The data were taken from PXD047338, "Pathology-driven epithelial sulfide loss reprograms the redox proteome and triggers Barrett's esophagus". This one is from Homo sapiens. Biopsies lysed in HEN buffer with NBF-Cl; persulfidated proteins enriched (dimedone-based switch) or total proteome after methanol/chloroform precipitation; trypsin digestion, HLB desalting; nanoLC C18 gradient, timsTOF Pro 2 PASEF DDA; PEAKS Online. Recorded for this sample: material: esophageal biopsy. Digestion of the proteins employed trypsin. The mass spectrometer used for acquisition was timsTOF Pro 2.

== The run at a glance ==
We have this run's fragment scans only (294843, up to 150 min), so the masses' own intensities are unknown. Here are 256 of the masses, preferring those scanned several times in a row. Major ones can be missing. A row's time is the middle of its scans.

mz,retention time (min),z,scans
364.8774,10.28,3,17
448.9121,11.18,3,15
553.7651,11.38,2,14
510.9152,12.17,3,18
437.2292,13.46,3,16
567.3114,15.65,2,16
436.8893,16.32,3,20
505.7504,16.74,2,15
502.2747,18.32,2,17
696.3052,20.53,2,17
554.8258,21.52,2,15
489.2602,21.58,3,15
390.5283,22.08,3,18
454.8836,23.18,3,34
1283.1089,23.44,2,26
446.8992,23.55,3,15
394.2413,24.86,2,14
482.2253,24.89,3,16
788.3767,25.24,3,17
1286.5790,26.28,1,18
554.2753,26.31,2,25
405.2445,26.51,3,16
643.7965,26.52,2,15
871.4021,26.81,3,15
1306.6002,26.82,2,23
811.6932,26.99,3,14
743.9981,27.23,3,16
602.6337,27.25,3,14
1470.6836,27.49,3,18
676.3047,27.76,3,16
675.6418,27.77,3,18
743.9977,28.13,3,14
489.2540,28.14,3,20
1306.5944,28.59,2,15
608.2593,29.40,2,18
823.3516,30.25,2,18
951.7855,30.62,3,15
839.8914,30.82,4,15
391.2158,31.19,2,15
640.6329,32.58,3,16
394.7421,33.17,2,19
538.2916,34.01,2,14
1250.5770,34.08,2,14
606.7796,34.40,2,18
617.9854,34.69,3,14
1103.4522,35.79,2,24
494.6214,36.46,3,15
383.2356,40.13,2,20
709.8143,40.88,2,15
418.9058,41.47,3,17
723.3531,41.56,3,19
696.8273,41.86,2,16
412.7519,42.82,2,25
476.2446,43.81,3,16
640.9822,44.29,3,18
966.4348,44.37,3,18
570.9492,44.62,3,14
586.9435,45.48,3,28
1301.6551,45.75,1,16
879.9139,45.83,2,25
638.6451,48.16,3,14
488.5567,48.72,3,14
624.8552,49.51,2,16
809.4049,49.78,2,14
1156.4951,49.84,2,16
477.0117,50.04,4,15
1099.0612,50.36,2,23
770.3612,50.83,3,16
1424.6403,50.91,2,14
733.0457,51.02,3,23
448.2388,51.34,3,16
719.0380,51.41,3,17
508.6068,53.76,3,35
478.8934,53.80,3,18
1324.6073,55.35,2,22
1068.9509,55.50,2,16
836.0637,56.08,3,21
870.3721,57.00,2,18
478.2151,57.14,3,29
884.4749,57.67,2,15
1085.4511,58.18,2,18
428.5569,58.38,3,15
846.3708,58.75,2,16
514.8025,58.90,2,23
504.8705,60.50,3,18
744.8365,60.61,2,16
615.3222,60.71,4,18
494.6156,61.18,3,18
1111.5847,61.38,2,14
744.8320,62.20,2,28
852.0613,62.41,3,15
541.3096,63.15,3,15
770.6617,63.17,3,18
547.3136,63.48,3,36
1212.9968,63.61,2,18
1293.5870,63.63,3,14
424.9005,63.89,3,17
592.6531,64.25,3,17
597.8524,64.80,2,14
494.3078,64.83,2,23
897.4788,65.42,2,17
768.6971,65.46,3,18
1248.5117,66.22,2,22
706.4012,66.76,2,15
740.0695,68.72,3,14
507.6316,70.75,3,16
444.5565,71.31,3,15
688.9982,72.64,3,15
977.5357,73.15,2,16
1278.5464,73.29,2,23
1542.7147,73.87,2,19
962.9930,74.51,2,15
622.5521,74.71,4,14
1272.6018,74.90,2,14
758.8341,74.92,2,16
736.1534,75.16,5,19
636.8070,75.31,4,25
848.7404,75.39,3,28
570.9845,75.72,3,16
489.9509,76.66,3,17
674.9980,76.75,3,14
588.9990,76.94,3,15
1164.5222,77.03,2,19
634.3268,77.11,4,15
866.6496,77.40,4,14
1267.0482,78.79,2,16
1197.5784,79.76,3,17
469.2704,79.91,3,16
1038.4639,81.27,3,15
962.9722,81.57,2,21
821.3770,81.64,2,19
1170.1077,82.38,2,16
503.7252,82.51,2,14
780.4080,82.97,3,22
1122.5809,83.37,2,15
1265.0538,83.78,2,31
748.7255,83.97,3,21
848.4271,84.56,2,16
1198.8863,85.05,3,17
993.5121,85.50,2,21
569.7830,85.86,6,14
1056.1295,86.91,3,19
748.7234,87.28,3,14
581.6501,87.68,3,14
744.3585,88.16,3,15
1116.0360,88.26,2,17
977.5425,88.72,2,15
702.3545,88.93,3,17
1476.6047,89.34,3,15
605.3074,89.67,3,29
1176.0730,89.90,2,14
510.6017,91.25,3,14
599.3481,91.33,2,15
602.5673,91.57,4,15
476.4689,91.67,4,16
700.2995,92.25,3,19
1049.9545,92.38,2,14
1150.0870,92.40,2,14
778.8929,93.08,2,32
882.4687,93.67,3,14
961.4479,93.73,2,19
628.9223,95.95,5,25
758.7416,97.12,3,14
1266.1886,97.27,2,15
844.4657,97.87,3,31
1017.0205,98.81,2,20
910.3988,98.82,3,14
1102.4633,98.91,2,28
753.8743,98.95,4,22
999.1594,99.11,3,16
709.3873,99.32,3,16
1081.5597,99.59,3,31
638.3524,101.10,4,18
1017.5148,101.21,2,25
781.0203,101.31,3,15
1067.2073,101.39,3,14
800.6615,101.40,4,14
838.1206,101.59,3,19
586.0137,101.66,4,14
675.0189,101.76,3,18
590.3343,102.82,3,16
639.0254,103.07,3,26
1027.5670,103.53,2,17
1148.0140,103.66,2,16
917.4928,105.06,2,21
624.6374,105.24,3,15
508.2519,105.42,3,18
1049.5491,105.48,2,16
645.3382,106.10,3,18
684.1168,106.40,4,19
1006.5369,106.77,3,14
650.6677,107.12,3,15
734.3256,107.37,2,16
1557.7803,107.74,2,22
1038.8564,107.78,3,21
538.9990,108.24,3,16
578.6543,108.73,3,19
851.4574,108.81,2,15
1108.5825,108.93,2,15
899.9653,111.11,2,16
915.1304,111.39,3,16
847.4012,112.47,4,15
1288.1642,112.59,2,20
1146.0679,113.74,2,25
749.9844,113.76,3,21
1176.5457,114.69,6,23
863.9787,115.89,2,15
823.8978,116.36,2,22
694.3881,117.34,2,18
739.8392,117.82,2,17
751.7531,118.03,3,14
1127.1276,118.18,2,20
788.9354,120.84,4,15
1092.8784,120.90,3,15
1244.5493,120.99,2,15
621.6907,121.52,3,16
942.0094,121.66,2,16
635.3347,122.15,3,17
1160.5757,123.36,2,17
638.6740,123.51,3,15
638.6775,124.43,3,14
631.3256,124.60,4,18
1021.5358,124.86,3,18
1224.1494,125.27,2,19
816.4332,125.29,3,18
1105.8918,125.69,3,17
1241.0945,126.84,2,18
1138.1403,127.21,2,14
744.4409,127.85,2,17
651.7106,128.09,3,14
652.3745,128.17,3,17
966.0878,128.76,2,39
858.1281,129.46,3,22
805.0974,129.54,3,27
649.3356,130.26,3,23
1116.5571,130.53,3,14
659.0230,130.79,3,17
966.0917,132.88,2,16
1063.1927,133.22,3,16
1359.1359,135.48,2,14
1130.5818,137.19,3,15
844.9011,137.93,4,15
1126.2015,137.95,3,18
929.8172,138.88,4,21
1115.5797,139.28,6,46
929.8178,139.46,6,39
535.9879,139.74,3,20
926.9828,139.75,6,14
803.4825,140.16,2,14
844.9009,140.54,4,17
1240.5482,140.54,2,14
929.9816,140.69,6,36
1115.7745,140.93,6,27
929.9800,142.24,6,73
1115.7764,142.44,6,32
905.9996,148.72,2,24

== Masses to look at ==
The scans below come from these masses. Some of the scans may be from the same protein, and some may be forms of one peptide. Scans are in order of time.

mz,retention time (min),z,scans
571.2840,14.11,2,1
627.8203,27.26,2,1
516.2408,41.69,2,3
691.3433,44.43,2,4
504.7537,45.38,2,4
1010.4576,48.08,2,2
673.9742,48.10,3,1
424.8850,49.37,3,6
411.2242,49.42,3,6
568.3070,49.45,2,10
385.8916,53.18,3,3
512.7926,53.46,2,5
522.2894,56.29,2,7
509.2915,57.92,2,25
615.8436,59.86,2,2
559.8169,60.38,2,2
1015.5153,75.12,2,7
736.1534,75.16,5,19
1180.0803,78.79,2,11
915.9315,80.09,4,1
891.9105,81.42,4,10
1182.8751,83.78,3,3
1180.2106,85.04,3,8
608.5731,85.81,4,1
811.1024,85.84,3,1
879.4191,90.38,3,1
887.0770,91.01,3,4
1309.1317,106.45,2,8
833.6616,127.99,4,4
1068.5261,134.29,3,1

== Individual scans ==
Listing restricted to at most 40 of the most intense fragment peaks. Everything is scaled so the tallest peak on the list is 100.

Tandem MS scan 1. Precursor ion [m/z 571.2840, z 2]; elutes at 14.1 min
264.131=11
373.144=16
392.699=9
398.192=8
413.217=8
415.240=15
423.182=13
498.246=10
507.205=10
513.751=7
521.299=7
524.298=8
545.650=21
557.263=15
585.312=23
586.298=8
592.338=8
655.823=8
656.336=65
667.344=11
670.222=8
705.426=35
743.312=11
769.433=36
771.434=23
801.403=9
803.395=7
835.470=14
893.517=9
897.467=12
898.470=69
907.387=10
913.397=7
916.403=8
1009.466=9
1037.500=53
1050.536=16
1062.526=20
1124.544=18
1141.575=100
Plausible peptides:
  NEELAYM(ox)KK: 99%
Source protein: Keratin, type I cytoskeletal 13 (KRT13, P13646) (or a close relative), a common contaminant
Explained peaks: b3 = 373.144 | b5 = 557.263 | y4 = 585.312 | y5 = 656.336 | y6 = 769.433 | y7 = 898.470

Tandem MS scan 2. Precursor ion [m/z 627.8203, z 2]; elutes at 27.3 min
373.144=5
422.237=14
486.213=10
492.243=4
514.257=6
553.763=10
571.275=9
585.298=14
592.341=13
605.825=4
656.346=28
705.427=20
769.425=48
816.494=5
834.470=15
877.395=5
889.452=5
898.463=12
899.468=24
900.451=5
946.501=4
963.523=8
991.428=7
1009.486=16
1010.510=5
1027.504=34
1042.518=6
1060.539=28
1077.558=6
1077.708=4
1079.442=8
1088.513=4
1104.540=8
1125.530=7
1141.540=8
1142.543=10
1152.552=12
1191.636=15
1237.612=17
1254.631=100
Compared with scan 1, this peptide measures about 113.07 Da heavier. The peaks in common include that scan's y4, y5, y6 and y7. Moved by the same mass: that scan's b3 to 486.213 (b4 here).
Plausible peptides:
  LNEELAYM(ox)KK: 99%
Source protein: Keratin, type I cytoskeletal 13 (KRT13, P13646) (or a close relative), a common contaminant
Explained peaks: y3 = 422.237 | b4 = 486.213 | y8++ = 514.257 | y9++ = 571.275 | y4 = 585.298 | y5-CH4SO = 592.341 | y5 = 656.346 | y6-CH4SO = 705.427 | y6 = 769.425 | y7 = 898.463 | y8-H2O = 1009.486 | y8 = 1027.504 | y9 = 1141.540 | y9 iso1 = 1142.543 | p = 1254.631

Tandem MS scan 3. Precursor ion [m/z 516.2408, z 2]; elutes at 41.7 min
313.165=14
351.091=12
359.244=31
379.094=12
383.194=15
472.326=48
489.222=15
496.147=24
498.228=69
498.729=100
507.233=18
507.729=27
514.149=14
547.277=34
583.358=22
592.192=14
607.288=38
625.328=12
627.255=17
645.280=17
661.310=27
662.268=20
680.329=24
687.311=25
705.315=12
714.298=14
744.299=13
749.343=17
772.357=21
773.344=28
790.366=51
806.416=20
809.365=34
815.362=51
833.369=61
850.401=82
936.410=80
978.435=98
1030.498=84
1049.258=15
Plausible peptides:
  YENELALR with an aluminium ion in place of three protons (+23.958 Da) (unlocalised): 40%
Source protein: Keratin, type I cytoskeletal 13 (KRT13, P13646) (or a close relative), a common contaminant, if the peptide is right
Explained peaks: y5++ = 313.165 | y3 = 359.244 | y4 = 472.326 | p-H2O++ = 507.233 | p-NH3++ = 507.729 | y5 = 625.328 | y7-H2O = 850.401

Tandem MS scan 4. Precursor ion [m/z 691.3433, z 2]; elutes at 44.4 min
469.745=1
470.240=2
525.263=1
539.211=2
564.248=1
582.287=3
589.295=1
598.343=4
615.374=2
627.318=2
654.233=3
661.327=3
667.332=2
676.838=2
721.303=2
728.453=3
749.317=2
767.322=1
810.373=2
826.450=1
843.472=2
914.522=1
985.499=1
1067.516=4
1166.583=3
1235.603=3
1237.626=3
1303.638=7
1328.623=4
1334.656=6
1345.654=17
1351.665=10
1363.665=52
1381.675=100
Plausible peptides:
  QSVEADINGLRR plus an aluminium ion in place of three protons (+23.958 Da), site not determined: 40%
Source protein: Keratin, type I cytoskeletal 13 (KRT13, P13646) (or a close relative), a common contaminant, if the peptide is right
Explained peaks: y9-H2O++ = 525.263 | b5 = 539.211 | y5-NH3 = 598.343 | y5 = 615.374 | y11++ = 627.318 | b6 = 654.233 | y6 = 728.453 | b7-H2O = 749.317 | b7 = 767.322 | y7-NH3 = 826.450 | y7 = 843.472 | y8 = 914.522 | y9 = 1067.516 | y10 = 1166.583 | y11-H2O = 1235.603 | p = 1381.675

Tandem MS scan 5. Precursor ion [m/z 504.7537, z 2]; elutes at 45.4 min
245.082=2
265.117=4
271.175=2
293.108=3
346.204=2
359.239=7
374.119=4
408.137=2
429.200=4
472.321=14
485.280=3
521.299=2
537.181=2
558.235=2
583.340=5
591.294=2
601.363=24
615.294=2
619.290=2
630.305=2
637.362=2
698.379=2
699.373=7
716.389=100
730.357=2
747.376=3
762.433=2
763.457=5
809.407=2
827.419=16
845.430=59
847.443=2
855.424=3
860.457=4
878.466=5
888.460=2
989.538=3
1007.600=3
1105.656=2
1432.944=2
Plausible peptides:
  YEN(deam)ELALR: 99%
Source protein: Keratin, type I cytoskeletal 13 (KRT13, P13646) (or a close relative), a common contaminant
Explained peaks: a2 = 265.117 | y2-NH3 = 271.175 | b2 = 293.108 | y3 = 359.239 | int(EN(deam)E) = 374.119 | b3 = 408.137 | y4 = 472.321 | b4 = 537.181 | y5 = 601.363 | y6-H2O = 698.379 | y6 = 716.389 | y7-H2O = 827.419 | y7 = 845.430

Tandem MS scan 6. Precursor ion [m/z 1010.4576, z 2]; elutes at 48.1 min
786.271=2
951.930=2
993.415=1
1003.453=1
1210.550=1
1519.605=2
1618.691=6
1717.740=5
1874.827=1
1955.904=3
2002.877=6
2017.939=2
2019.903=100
Plausible peptides:
  NHEEEM(ox)KEFSNQVVGQV: 85%
  NH(ox)EEEMKEFSNQVVGQV: 5%
Same sequence; the site is what is uncertain.
Source protein: Keratin, type I cytoskeletal 13 (KRT13, P13646) (or a close relative), a common contaminant
Explained peaks (best match): b6 = 786.271 | b16++ = 951.930 | b12 = 1519.605 | b13 = 1618.691 | b14 = 1717.740 | p = 2019.903

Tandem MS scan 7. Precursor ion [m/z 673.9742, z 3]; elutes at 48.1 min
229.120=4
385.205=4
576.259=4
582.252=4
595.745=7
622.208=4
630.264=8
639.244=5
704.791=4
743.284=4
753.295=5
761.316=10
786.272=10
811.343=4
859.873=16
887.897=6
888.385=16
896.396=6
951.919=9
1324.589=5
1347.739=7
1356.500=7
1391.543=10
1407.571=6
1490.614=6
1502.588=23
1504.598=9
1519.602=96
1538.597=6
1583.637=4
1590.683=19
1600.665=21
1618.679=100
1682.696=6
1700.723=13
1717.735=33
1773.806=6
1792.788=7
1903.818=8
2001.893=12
Same neutral mass as scan 6, in a different charge state and at about the same time. The peaks in common include scan 6's b6, b12, b13, b14 and b16++.
Plausible peptides:
  NHEEEM(ox)KEFSNQVVGQV: 99%
Source protein: Keratin, type I cytoskeletal 13 (KRT13, P13646) (or a close relative), a common contaminant
Explained peaks: y2-NH3 = 229.120 | y4-NH3 = 385.205 | b9++ = 595.745 | b5-NH3 = 622.208 | b10-H2O++ = 630.264 | b5 = 639.244 | b6 = 786.272 | b15++ = 887.897 | b16++ = 951.919 | b11 = 1391.543 | b12-NH3 = 1502.588 | b12 = 1519.602 | a13 = 1590.683 | b13-H2O = 1600.665 | b13 = 1618.679 | b14-NH3 = 1700.723 | b14 = 1717.735

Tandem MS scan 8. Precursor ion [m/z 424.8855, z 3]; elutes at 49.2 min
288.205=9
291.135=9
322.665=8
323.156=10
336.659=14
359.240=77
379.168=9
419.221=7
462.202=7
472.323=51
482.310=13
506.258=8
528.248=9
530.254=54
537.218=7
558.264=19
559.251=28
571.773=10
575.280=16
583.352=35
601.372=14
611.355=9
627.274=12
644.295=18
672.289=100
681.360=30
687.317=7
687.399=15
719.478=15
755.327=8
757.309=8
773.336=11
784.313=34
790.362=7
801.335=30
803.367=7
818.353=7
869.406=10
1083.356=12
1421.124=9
Plausible peptides:
  LKYENELALR, carrying an aluminium ion in place of three protons (+23.958 Da) at an undetermined site: 40%
Source protein: Keratin, type I cytoskeletal 13 (KRT13, P13646) (or a close relative), a common contaminant, if the peptide is right
Explained peaks: y2 = 288.205 | y3 = 359.240 | p-NH3+++ = 419.221 | y4 = 472.323 | y9-NH3++ = 571.773 | y5-H2O = 583.352 | y5 = 601.372 | a5 = 644.295 | b5 = 672.289 | a6 = 773.336 | b6-NH3 = 784.313 | b6 = 801.335

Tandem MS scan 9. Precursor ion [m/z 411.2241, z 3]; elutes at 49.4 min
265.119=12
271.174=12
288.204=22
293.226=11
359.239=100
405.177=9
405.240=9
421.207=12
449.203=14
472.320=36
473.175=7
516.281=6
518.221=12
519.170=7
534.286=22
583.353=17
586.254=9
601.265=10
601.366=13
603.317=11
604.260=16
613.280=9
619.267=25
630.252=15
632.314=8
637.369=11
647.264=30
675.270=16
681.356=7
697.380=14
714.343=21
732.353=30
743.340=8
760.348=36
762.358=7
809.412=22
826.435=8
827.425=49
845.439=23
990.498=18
Against scan 5, the neutral mass is about 223.16 Da heavier. Recurring here: that scan's y3, y4 and y5. Shifted by that mass: that scan's b4 to 760.348 (b6 here).
Plausible peptides:
  LKYEN(-nh3)ELALR: 90%
Source protein: Keratin, type I cytoskeletal 13 (KRT13, P13646) (or a close relative), a common contaminant
Explained peaks: y2-NH3 = 271.174 | y2 = 288.204 | y3 = 359.239 | int(KYE) = 421.207 | y4 = 472.320 | b4-H2O = 516.281 | int(KYEN(-nh3)) = 518.221 | int(YEN(-nh3)E) = 519.170 | b4 = 534.286 | y5-H2O = 583.353 | y5 = 601.366 | y6-NH3 = 681.356 | a6 = 732.353 | b6 = 760.348 | y7-H2O = 809.412 | y7 = 827.425 | y8 = 990.498

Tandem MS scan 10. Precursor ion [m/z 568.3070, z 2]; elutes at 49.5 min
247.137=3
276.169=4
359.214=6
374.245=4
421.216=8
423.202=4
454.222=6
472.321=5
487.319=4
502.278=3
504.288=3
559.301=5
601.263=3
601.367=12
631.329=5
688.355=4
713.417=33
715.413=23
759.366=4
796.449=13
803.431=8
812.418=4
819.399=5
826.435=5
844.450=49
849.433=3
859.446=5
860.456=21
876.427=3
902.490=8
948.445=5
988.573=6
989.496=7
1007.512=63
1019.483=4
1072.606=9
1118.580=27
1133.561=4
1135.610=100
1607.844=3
Plausible peptides:
  KYENELALR: 99%
Source protein: Keratin, type I cytoskeletal 13 (KRT13, P13646) (or a close relative), a common contaminant
Explained peaks: b3 = 421.216 | y4 = 472.321 | p-H2O++ = 559.301 | y5 = 601.367 | y6 = 715.413 | b6-H2O = 759.366 | y7-H2O = 826.435 | y7 = 844.450 | y8-H2O = 989.496 | y8 = 1007.512 | p = 1135.610

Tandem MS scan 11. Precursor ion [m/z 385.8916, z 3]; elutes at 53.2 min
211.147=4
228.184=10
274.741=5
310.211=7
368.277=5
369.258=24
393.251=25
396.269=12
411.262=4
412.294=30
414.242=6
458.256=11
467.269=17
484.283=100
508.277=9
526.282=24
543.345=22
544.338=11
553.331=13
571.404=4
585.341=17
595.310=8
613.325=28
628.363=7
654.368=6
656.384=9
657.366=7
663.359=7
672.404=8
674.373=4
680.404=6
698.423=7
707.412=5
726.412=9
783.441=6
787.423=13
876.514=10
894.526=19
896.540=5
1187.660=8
Plausible peptides:
  RVLDELT(-h2o)LSK: 50%
  RVLDELTLS(-h2o)K: 35%
Same sequence; the site is what is uncertain.
Source protein: Keratin, type I cytoskeletal 13 (KRT13, P13646) (or a close relative), a common contaminant
Explained peaks (best match): a2 = 228.184 | int(LT(-h2o)L) = 310.211 | b3 = 369.258 | b4 = 484.283 | y5 = 543.345 | b5-H2O = 595.310 | b5 = 613.325 | y6-H2O = 654.368 | b6 = 726.412 | y7 = 787.423

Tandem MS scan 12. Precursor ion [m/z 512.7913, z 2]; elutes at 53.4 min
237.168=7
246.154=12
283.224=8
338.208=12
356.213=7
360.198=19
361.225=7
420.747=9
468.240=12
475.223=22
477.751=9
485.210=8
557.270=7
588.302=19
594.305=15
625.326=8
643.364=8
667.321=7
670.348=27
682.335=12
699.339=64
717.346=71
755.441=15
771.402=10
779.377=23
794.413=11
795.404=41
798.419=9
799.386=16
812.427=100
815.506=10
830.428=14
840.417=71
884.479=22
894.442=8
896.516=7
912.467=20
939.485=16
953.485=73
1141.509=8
Plausible peptides: unidentified

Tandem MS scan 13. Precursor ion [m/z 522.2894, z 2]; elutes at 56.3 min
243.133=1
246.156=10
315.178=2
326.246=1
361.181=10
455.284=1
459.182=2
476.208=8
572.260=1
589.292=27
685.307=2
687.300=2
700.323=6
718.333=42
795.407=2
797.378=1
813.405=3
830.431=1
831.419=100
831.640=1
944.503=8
Plausible peptides:
  VILEIDN(deam)AR: 99%
Source protein: Keratin, type I cytoskeletal 13 (KRT13, P13646) (or a close relative), a common contaminant
Explained peaks: int(LE) = 243.133 | y2 = 246.156 | b3 = 326.246 | y3 = 361.181 | b4 = 455.284 | y4-NH3 = 459.182 | y4 = 476.208 | y5-NH3 = 572.260 | y5 = 589.292 | y6-H2O = 700.323 | y6 = 718.333 | y7-H2O = 813.405 | y7 = 831.419 | y8 = 944.503

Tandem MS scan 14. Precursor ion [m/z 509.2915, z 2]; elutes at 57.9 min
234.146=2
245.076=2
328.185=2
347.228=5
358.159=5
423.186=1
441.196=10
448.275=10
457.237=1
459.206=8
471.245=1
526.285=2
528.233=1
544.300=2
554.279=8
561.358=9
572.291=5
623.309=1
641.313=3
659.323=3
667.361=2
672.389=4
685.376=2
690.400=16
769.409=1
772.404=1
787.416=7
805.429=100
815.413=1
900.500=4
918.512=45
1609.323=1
Plausible peptides:
  VLDELTLSK: 99%
Source protein: Keratin, type I cytoskeletal 13 (KRT13, P13646) (or a close relative), a common contaminant
Explained peaks: y2 = 234.146 | int(DE) = 245.076 | b3 = 328.185 | y3 = 347.228 | int(LDE) = 358.159 | y4 = 448.275 | int(DELT) = 459.206 | int(LDEL) = 471.245 | y5 = 561.358 | y6-H2O = 672.389 | y6 = 690.400 | y7-H2O = 787.416 | y7 = 805.429 | y8-H2O = 900.500 | y8 = 918.512

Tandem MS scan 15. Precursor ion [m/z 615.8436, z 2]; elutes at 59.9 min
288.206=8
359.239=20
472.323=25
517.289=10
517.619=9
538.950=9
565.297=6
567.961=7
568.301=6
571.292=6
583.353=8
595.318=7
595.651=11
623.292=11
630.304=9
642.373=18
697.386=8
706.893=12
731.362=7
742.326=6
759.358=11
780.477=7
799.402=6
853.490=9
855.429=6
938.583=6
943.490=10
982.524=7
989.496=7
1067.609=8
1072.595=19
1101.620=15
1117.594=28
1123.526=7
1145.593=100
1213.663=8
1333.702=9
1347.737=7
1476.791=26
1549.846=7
Compared with scan 9, the neutral mass is about 0.98 Da lighter. Recurring here: scan 9's y2, y3 and y4. Shifted by that mass: scan 9's b6 to 759.358.
Plausible peptides:
  LKYENE(-h2o)LALR: 85%
Source protein: Keratin, type I cytoskeletal 13 (KRT13, P13646) (or a close relative), a common contaminant
Explained peaks: y2 = 288.206 | y3 = 359.239 | y4 = 472.323 | y5 = 583.353 | y6 = 697.386 | b6-NH3 = 742.326 | b6 = 759.358 | b7-NH3 = 855.429 | b8 = 943.490 | y8 = 989.496 | y9 = 1117.594

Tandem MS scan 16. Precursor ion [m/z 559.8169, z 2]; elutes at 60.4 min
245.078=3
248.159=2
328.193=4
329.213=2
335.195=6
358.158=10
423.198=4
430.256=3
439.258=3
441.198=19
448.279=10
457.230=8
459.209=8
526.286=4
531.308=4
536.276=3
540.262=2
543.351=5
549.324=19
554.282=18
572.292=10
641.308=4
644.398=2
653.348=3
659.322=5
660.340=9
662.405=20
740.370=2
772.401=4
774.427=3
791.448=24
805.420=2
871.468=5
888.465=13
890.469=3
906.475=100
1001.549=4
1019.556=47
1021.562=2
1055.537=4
Against scan 14, the neutral mass is about 101.05 Da heavier. Shifted by that mass: scan 14's y2 to 335.195 (y3 here), y3 to 448.279 (y4 here), y4 to 549.324 (y5 here), y5 to 662.405 (y6 here), y6 to 791.448 (y7 here).
Plausible peptides:
  VLDELTLSKT: 99%
Source protein: Keratin, type I cytoskeletal 13 (KRT13, P13646) (or a close relative), a common contaminant
Explained peaks: int(DE) = 245.078 | y2 = 248.159 | y3 = 335.195 | int(LDE) = 358.158 | y4 = 448.279 | b4 = 457.230 | int(DELT) = 459.209 | y5-H2O = 531.308 | y5 = 549.324 | y6-H2O = 644.398 | b6-H2O = 653.348 | y6 = 662.405 | y7-NH3 = 774.427 | y7 = 791.448 | b8 = 871.468 | y8-H2O = 888.465 | y8 = 906.475 | y9-H2O = 1001.549 | y9 = 1019.556

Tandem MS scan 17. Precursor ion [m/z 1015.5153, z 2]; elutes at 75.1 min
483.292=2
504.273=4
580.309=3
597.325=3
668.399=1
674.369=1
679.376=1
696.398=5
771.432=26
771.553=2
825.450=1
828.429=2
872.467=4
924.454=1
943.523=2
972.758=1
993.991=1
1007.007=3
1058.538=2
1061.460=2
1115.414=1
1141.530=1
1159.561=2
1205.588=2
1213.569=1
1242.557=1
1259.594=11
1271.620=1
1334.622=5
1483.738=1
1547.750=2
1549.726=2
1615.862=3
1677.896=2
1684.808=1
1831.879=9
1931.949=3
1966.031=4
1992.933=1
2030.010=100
Plausible peptides:
  VVGQVNVEM(ox)DATPGIDLTR: 99%
Source protein: Keratin, type I cytoskeletal 13 (KRT13, P13646) (or a close relative), a common contaminant
Explained peaks: b5 = 483.292 | y4 = 504.273 | b6-NH3 = 580.309 | b6 = 597.325 | b7-NH3 = 679.376 | b7 = 696.398 | y7 = 771.432 | b8 = 825.450 | y8 = 872.467 | y9 = 943.523 | p-NH3++ = 1007.007 | y10 = 1058.538 | b11-NH3 = 1141.530 | y11 = 1205.588 | b12-NH3 = 1242.557 | b12 = 1259.594 | y12 = 1334.622 | y14-CH4SO = 1483.738 | y14 = 1547.750 | y17 = 1831.879 | p = 2030.010

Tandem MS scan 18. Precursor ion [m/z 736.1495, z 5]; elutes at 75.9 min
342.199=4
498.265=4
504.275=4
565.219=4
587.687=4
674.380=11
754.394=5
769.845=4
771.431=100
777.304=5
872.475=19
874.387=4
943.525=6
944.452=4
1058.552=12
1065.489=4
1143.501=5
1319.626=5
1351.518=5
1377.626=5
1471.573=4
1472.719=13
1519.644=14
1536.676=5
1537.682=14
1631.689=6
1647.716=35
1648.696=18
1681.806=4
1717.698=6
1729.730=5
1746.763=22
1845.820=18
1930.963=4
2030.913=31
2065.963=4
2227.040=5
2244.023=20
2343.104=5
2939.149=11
Compared with scan 17, the neutral mass is about 1646.70 Da heavier. Recurring here: scan 17's y4, y7, y8, y9 and y10. Shifted by that mass: that scan's b6 to 2244.023 (b19 here), b7 to 2343.104 (b20 here).
Plausible peptides:
  KNHEEEM(ox)KEFSNQVVGQVNVEM(ox)DATPGIDLTR: 90%
Source protein: Keratin, type I cytoskeletal 13 (KRT13, P13646) (or a close relative), a common contaminant
Explained peaks: int(IDL) = 342.199 | y4 = 504.275 | y6 = 674.380 | y7-NH3 = 754.394 | y7 = 771.431 | y8 = 872.475 | y9 = 943.525 | y10 = 1058.552 | b18++ = 1065.489 | b12 = 1519.644 | b13 = 1647.716 | b14-NH3 = 1729.730 | b14 = 1746.763 | b15 = 1845.820 | y18 = 1930.963 | b17 = 2030.913 | b19-NH3 = 2227.040 | b19 = 2244.023 | b20 = 2343.104

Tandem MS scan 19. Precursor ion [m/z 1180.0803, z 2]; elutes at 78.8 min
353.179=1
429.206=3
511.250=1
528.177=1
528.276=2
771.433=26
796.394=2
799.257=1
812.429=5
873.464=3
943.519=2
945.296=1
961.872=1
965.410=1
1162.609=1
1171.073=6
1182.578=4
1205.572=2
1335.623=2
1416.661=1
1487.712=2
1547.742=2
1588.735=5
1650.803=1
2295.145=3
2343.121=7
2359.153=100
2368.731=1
Compared with scan 17, this peptide measures about 329.13 Da heavier. Shared peaks include scan 17's y7, y9, y11 and y14. Shifted by that mass: scan 17's b5 to 812.429 (b8 here), b12 to 1588.735 (b15 here).
Plausible peptides:
  SNQVVGQVNVEM(ox)DATPGIDLTR: 90%
Source protein: Keratin, type I cytoskeletal 13 (KRT13, P13646) (or a close relative), a common contaminant
Explained peaks: b4 = 429.206 | b5-NH3 = 511.250 | b5 = 528.276 | y7 = 771.433 | b8 = 812.429 | y9 = 943.519 | p-H2O++ = 1171.073 | y11 = 1205.572 | b13 = 1416.661 | y14 = 1547.742 | b15 = 1588.735 | p = 2359.153

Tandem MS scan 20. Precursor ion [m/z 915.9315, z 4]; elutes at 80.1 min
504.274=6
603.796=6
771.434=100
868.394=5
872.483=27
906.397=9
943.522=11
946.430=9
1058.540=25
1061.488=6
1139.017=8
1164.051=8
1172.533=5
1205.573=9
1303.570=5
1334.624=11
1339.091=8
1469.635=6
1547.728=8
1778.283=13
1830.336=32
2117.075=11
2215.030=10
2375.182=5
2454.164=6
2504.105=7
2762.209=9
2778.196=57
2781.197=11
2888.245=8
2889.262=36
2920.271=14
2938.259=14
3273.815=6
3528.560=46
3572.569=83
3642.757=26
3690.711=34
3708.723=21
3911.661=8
Relative to scan 18, this peptide measures about 16.01 Da lighter. The peaks in common include scan 18's y4, y7, y8, y9 and y10.
Plausible peptides:
  KNHEEEMKEFSNQVVGQVNVEM(ox)DATPGIDLTR: 90%
Source protein: Keratin, type I cytoskeletal 13 (KRT13, P13646) (or a close relative), a common contaminant
Explained peaks: y4 = 504.274 | y7 = 771.434 | b22+++ = 868.394 | y8 = 872.483 | y9 = 943.522 | y10 = 1058.540 | b20++ = 1164.051 | y11 = 1205.573 | y12 = 1334.624 | y14 = 1547.728

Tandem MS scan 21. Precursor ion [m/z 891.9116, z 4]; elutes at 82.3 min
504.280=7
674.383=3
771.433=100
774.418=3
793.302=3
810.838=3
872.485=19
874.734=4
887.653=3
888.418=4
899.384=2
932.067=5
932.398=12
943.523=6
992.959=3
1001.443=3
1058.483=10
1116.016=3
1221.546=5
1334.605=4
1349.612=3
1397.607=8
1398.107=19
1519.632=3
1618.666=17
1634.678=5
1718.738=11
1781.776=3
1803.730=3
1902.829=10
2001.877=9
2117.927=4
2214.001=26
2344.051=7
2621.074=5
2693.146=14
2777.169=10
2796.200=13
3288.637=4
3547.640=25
Plausible peptides:
  NHEEEM(ox)KEFSNQVVGQVNVEM(diox)DATPGIDLTR: 35%
Source protein: Keratin, type I cytoskeletal 13 (KRT13, P13646) (or a close relative), a common contaminant, if the peptide is right
Explained peaks: y4 = 504.280 | y6 = 674.383 | y7 = 771.433 | y8 = 872.485 | p-NH3++++ = 887.653 | b24+++ = 932.067 | b24+++ iso1 = 932.398 | y9 = 943.523 | b17++ = 1001.443 | b18++ = 1058.483 | b24++ = 1397.607 | b24++ iso1 = 1398.107 | b12 = 1519.632 | b13 = 1618.666 | b16 = 1902.829 | b17 = 2001.877 | b20 = 2344.051 | b23 = 2693.146 | b24-NH3 = 2777.169

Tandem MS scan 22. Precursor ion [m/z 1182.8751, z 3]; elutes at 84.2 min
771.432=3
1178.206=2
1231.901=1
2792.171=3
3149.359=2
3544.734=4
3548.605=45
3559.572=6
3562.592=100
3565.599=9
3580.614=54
Plausible peptides: no confident match

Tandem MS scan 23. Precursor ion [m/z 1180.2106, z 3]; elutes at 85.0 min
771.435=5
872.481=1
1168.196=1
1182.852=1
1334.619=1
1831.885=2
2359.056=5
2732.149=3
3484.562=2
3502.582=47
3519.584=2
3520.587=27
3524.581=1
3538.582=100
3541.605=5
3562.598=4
Plausible peptides:
  NHEEEMKEFSNQVVGQVNVEMDATPGIDLTR, carrying a sodium ion in place of a proton (+21.982 Da) at an undetermined site: 40%
Source protein: Keratin, type I cytoskeletal 13 (KRT13, P13646) (or a close relative), a common contaminant, if the peptide is right
Explained peaks: y7 = 771.435 | y8 = 872.481

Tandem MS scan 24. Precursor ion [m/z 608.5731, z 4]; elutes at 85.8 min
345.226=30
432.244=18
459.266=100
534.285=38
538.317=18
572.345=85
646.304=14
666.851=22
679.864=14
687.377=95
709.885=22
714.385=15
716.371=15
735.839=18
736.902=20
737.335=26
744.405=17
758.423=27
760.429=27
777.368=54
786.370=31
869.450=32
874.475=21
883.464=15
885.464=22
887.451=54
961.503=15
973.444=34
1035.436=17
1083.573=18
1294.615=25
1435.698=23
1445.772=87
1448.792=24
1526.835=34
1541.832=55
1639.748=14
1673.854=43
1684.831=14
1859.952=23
Plausible peptides:
  LKYENELALRQSVEADINGLR: 99%
Source protein: Keratin, type I cytoskeletal 13 (KRT13, P13646) (or a close relative), a common contaminant
Explained peaks: y3 = 345.226 | y4 = 459.266 | b4 = 534.285 | y5 = 572.345 | b11++ = 679.864 | y6 = 687.377 | b12-H2O++ = 714.385 | y7 = 758.423 | b6 = 777.368 | y8-H2O = 869.450 | y16-H2O++ = 883.464 | y8 = 887.451 | b8 = 961.503 | b12 = 1445.772 | b13-H2O = 1526.835 | y14 = 1541.832 | b14 = 1673.854 | b16 = 1859.952

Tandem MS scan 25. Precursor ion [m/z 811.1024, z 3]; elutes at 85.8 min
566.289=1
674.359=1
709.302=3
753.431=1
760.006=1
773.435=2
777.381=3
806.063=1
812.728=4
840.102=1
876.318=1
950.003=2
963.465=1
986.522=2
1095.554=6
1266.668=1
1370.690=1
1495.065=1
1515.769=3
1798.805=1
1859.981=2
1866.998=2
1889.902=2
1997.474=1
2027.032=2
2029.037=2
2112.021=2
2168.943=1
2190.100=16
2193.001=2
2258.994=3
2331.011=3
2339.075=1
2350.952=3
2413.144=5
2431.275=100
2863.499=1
Plausible peptides:
  LKYENELALRQSVEADINGLR: 90%
Source protein: Keratin, type I cytoskeletal 13 (KRT13, P13646) (or a close relative), a common contaminant
Explained peaks: b6 = 777.381 | y9 = 986.522 | y19++ = 1095.554 | y18 = 2027.032 | y19 = 2190.100 | p = 2431.275

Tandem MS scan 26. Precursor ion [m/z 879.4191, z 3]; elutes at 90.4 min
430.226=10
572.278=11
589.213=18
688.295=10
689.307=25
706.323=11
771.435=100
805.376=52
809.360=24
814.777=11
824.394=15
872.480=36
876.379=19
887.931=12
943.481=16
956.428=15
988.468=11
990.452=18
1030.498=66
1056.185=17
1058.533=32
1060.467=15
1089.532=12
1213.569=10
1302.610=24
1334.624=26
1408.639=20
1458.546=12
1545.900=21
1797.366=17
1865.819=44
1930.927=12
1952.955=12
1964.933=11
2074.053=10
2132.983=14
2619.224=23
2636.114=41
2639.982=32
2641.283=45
Relative to scan 19, this peptide measures about 277.09 Da heavier. Shared peaks include scan 19's y7. Moved by the same mass: that scan's b5 to 805.376 (b7 here), b8 to 1089.532 (b10 here), b15 to 1865.819 (b17 here).
Plausible peptides:
  EFSN(deam)QVVGQVNVEM(ox)DATPGIDLTR: 65%
  EFSNQ(deam)VVGQVNVEM(ox)DATPGIDLTR: 20%
Same sequence; the site is what is uncertain.
Source protein: Keratin, type I cytoskeletal 13 (KRT13, P13646) (or a close relative), a common contaminant
Explained peaks (best match): b6-H2O = 688.295 | y7 = 771.435 | b7 = 805.376 | y8 = 872.480 | y16++ = 887.931 | b9 = 990.452 | y10 = 1058.533 | b10 = 1089.532 | b12 = 1302.610 | y12 = 1334.624 | b17 = 1865.819 | y18 = 1930.927 | b20 = 2132.983

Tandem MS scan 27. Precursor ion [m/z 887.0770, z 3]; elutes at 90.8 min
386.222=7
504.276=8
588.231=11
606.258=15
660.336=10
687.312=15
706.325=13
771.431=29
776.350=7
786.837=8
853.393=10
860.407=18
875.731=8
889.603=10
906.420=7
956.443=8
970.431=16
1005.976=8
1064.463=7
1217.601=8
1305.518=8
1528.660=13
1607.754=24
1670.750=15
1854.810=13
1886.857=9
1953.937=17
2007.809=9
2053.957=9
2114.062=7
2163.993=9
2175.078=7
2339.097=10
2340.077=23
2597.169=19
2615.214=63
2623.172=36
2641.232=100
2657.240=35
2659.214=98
Plausible peptides:
  EFSNQVVGQVNVEM(ox)DATPGIDLTR and an aluminium ion in place of three protons (+23.958 Da), position not fixed by the fragments: 40%
Source protein: Keratin, type I cytoskeletal 13 (KRT13, P13646) (or a close relative), a common contaminant, if the peptide is right
Explained peaks: y7++ = 386.222 | y4 = 504.276 | b5-H2O = 588.231 | b5 = 606.258 | b6-H2O = 687.312 | y7 = 771.431 | y15 = 1670.750 | y19 = 2053.957 | y20-H2O = 2163.993 | p = 2659.214

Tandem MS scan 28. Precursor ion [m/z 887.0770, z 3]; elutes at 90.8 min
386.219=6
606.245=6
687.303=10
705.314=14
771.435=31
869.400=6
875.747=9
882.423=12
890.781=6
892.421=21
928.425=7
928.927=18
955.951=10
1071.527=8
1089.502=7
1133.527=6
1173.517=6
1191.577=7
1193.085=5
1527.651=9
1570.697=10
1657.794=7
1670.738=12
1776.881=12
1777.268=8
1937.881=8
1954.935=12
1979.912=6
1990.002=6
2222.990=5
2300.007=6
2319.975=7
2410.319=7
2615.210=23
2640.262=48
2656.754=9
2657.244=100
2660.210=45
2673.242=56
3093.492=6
Plausible peptides:
  EFSNQVVGQVNVEM(ox)DATPGIDLTR + an aluminium ion in place of three protons (+23.958 Da) (site open): 40%
Source protein: Keratin, type I cytoskeletal 13 (KRT13, P13646) (or a close relative), a common contaminant, if the peptide is right
Explained peaks: y7++ = 386.219 | b5 = 606.245 | b6-H2O = 687.303 | b6 = 705.314 | y7 = 771.435 | y17++ = 928.425 | b10-NH3 = 1071.527 | y15 = 1670.738 | y18-NH3 = 1937.881 | y18 = 1954.935

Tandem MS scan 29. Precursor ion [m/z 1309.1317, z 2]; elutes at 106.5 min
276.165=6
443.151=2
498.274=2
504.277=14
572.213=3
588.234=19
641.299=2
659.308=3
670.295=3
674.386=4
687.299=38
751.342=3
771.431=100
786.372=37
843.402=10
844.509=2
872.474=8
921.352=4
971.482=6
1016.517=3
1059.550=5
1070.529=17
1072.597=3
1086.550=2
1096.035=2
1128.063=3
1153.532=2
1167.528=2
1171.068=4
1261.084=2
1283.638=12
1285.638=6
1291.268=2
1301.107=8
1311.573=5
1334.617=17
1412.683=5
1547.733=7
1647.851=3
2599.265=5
Relative to scan 19, this peptide measures about 258.10 Da heavier. The peaks in common include scan 19's y7 and y14. Shifted by that mass: that scan's b4 to 687.299 (b6 here), b5 to 786.372 (b7 here), b8 to 1070.529 (b10 here).
Plausible peptides:
  (pyro)-EFSNQVVGQVNVEM(ox)DATPGIDLTR: 75%
Source protein: Keratin, type I cytoskeletal 13 (KRT13, P13646) (or a close relative), a common contaminant, if the peptide is right
Explained peaks: y2 = 276.165 | b4-NH3 = 443.151 | y4 = 504.277 | b5 = 588.234 | y12-NH3++ = 659.308 | b6-NH3 = 670.295 | y6 = 674.386 | b6 = 687.299 | y7 = 771.431 | b7 = 786.372 | b8 = 843.402 | y8 = 872.474 | b10 = 1070.529 | y21-NH3++ = 1128.063 | b11-NH3 = 1167.528 | y22-H2O++ = 1171.068 | b12 = 1283.638 | y12 = 1334.617 | b13 = 1412.683 | y14 = 1547.733

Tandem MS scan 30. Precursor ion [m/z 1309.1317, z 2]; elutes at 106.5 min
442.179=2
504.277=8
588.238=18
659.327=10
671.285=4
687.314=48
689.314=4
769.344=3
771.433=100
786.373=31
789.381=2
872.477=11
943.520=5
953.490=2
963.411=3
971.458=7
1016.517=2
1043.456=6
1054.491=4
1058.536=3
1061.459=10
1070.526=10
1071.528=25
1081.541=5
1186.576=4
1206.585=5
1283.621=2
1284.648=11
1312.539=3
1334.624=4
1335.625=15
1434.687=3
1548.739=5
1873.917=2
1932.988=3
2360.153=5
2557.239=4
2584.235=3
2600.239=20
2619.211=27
Plausible peptides:
  (pyro)-EFSNQVVGQVNVEM(ox)DATPGIDLTR: 40%
Source protein: Keratin, type I cytoskeletal 13 (KRT13, P13646) (or a close relative), a common contaminant, if the peptide is right
Explained peaks: b4-H2O = 442.179 | y4 = 504.277 | b5 = 588.238 | b6 = 687.314 | b7-NH3 = 769.344 | y7 = 771.433 | b7 = 786.373 | y8 = 872.477 | y9 = 943.520 | b9 = 971.458 | y10 = 1058.536 | b10 = 1070.526 | b12 = 1283.621 | y12 = 1334.624

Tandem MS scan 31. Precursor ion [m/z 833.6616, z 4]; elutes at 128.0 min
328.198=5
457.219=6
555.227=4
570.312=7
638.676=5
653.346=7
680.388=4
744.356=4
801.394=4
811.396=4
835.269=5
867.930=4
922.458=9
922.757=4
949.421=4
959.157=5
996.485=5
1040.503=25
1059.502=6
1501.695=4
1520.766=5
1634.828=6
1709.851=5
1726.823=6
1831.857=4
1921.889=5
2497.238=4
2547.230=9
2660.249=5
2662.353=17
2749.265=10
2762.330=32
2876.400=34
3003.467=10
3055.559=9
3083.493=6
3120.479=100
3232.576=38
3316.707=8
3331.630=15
Plausible peptides:
  VLDELTLSKTDLEM(ox)QIESLNEELAYM(diox)KK: 30%
Source protein: Keratin, type I cytoskeletal 13 (KRT13, P13646) (or a close relative), a common contaminant, if the peptide is right
Explained peaks: b5 = 570.312 | b6-H2O = 653.346 | y26+++ = 1040.503 | y14-H2O = 1709.851 | b22 = 2547.230 | y23 = 2762.330 | b25-H2O = 2876.400 | y27 = 3232.576 | p = 3331.630

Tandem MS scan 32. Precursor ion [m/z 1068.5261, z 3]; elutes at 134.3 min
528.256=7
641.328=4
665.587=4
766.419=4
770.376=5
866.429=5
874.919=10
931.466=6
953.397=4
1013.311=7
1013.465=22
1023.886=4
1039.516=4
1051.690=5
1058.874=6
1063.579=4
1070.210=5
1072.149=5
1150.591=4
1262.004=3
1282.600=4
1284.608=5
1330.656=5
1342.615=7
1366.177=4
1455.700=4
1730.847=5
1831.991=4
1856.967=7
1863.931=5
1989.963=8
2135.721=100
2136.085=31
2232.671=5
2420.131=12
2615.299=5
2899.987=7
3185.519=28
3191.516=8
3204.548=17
Plausible peptides:
  VLDELTLSKTDLEM(diox)QIESLNEELAYM(ox)K: 35%
Source protein: Keratin, type I cytoskeletal 13 (KRT13, P13646) (or a close relative), a common contaminant, if the peptide is right
Explained peaks: y4 = 528.256 | y5 = 641.328 | y6 = 770.376 | b15-NH3++ = 866.429 | b15++ = 874.919 | b16++ = 931.466 | y8 = 1013.465 | b18++ = 1039.516 | y11 = 1342.615 | y12 = 1455.700 | b15-H2O = 1730.847 | y20 = 2420.131

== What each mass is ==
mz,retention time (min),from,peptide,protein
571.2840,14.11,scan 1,NEELAYM(ox)KK,"KRT13 (or a close relative), a contaminant"
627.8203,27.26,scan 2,LNEELAYM(ox)KK,"KRT13 (or a close relative), a contaminant"
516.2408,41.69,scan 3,"YENELALR, carrying an aluminium ion in place of three protons (+23.958 Da) at an undetermined site (only a guess)","KRT13 (or a close relative), a contaminant, if the peptide is right"
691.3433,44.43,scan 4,"QSVEADINGLRR plus an aluminium ion in place of three protons (+23.958 Da), site not determined (only a guess)","KRT13 (or a close relative), a contaminant, if the peptide is right"
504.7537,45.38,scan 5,YEN(deam)ELALR,"KRT13 (or a close relative), a contaminant"
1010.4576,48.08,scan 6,NHEEEM(ox)KEFSNQVVGQV (site uncertain),"KRT13 (or a close relative), a contaminant"
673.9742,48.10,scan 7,NHEEEM(ox)KEFSNQVVGQV,"KRT13 (or a close relative), a contaminant"
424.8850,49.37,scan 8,"LKYENELALR and an aluminium ion in place of three protons (+23.958 Da), position not fixed by the fragments (only a guess)","KRT13 (or a close relative), a contaminant, if the peptide is right"
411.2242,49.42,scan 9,LKYEN(-nh3)ELALR,"KRT13 (or a close relative), a contaminant"
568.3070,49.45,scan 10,KYENELALR,"KRT13 (or a close relative), a contaminant"
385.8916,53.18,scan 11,RVLDELT(-h2o)LSK (site uncertain),"KRT13 (or a close relative), a contaminant"
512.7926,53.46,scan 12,unknown,-
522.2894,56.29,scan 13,VILEIDN(deam)AR,"KRT13 (or a close relative), a contaminant"
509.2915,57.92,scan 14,VLDELTLSK,"KRT13 (or a close relative), a contaminant"
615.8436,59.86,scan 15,LKYENE(-h2o)LALR,"KRT13 (or a close relative), a contaminant"
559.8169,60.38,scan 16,VLDELTLSKT,"KRT13 (or a close relative), a contaminant"
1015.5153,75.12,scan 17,VVGQVNVEM(ox)DATPGIDLTR,"KRT13 (or a close relative), a contaminant"
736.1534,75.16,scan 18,KNHEEEM(ox)KEFSNQVVGQVNVEM(ox)DATPGIDLTR,"KRT13 (or a close relative), a contaminant"
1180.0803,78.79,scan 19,SNQVVGQVNVEM(ox)DATPGIDLTR,"KRT13 (or a close relative), a contaminant"
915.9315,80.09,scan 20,KNHEEEMKEFSNQVVGQVNVEM(ox)DATPGIDLTR,"KRT13 (or a close relative), a contaminant"
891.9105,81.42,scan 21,NHEEEM(ox)KEFSNQVVGQVNVEM(diox)DATPGIDLTR (only a guess),"KRT13 (or a close relative), a contaminant, if the peptide is right"
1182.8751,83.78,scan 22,unknown,-
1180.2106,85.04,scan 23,"NHEEEMKEFSNQVVGQVNVEMDATPGIDLTR plus a sodium ion in place of a proton (+21.982 Da), site not determined (only a guess)","KRT13 (or a close relative), a contaminant, if the peptide is right"
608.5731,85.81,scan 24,LKYENELALRQSVEADINGLR,"KRT13 (or a close relative), a contaminant"
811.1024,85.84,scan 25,LKYENELALRQSVEADINGLR,"KRT13 (or a close relative), a contaminant"
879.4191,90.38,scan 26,EFSN(deam)QVVGQVNVEM(ox)DATPGIDLTR (site uncertain),"KRT13 (or a close relative), a contaminant"
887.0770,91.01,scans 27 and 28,EFSNQVVGQVNVEM(ox)DATPGIDLTR with an aluminium ion in place of three protons (+23.958 Da) (unlocalised) (only a guess),"KRT13 (or a close relative), a contaminant, if the peptide is right"
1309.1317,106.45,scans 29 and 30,(pyro)-EFSNQVVGQVNVEM(ox)DATPGIDLTR (uncertain),"KRT13 (or a close relative), a contaminant, if the peptide is right"
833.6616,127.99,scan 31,VLDELTLSKTDLEM(ox)QIESLNEELAYM(diox)KK (only a guess),"KRT13 (or a close relative), a contaminant, if the peptide is right"
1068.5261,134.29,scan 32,VLDELTLSKTDLEM(diox)QIESLNEELAYM(ox)K (only a guess),"KRT13 (or a close relative), a contaminant, if the peptide is right"

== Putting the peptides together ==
- Scans 1, 2, 5, 6, 7, 9, 10, 11, 13, 14, 15, 16, 17, 18, 19, 20, 24, 25 and 26: 15 peptides of Keratin, type I cytoskeletal 13 (KRT13, P13646), a common contaminant. These scans cover residues 176-184, 192-223 and 232-272 of its 458 residues. 6 of the peptides could also come from a close relative. Scans 3, 4, 8, 21, 23, 27, 28, 29, 30, 31 and 32 may belong here too.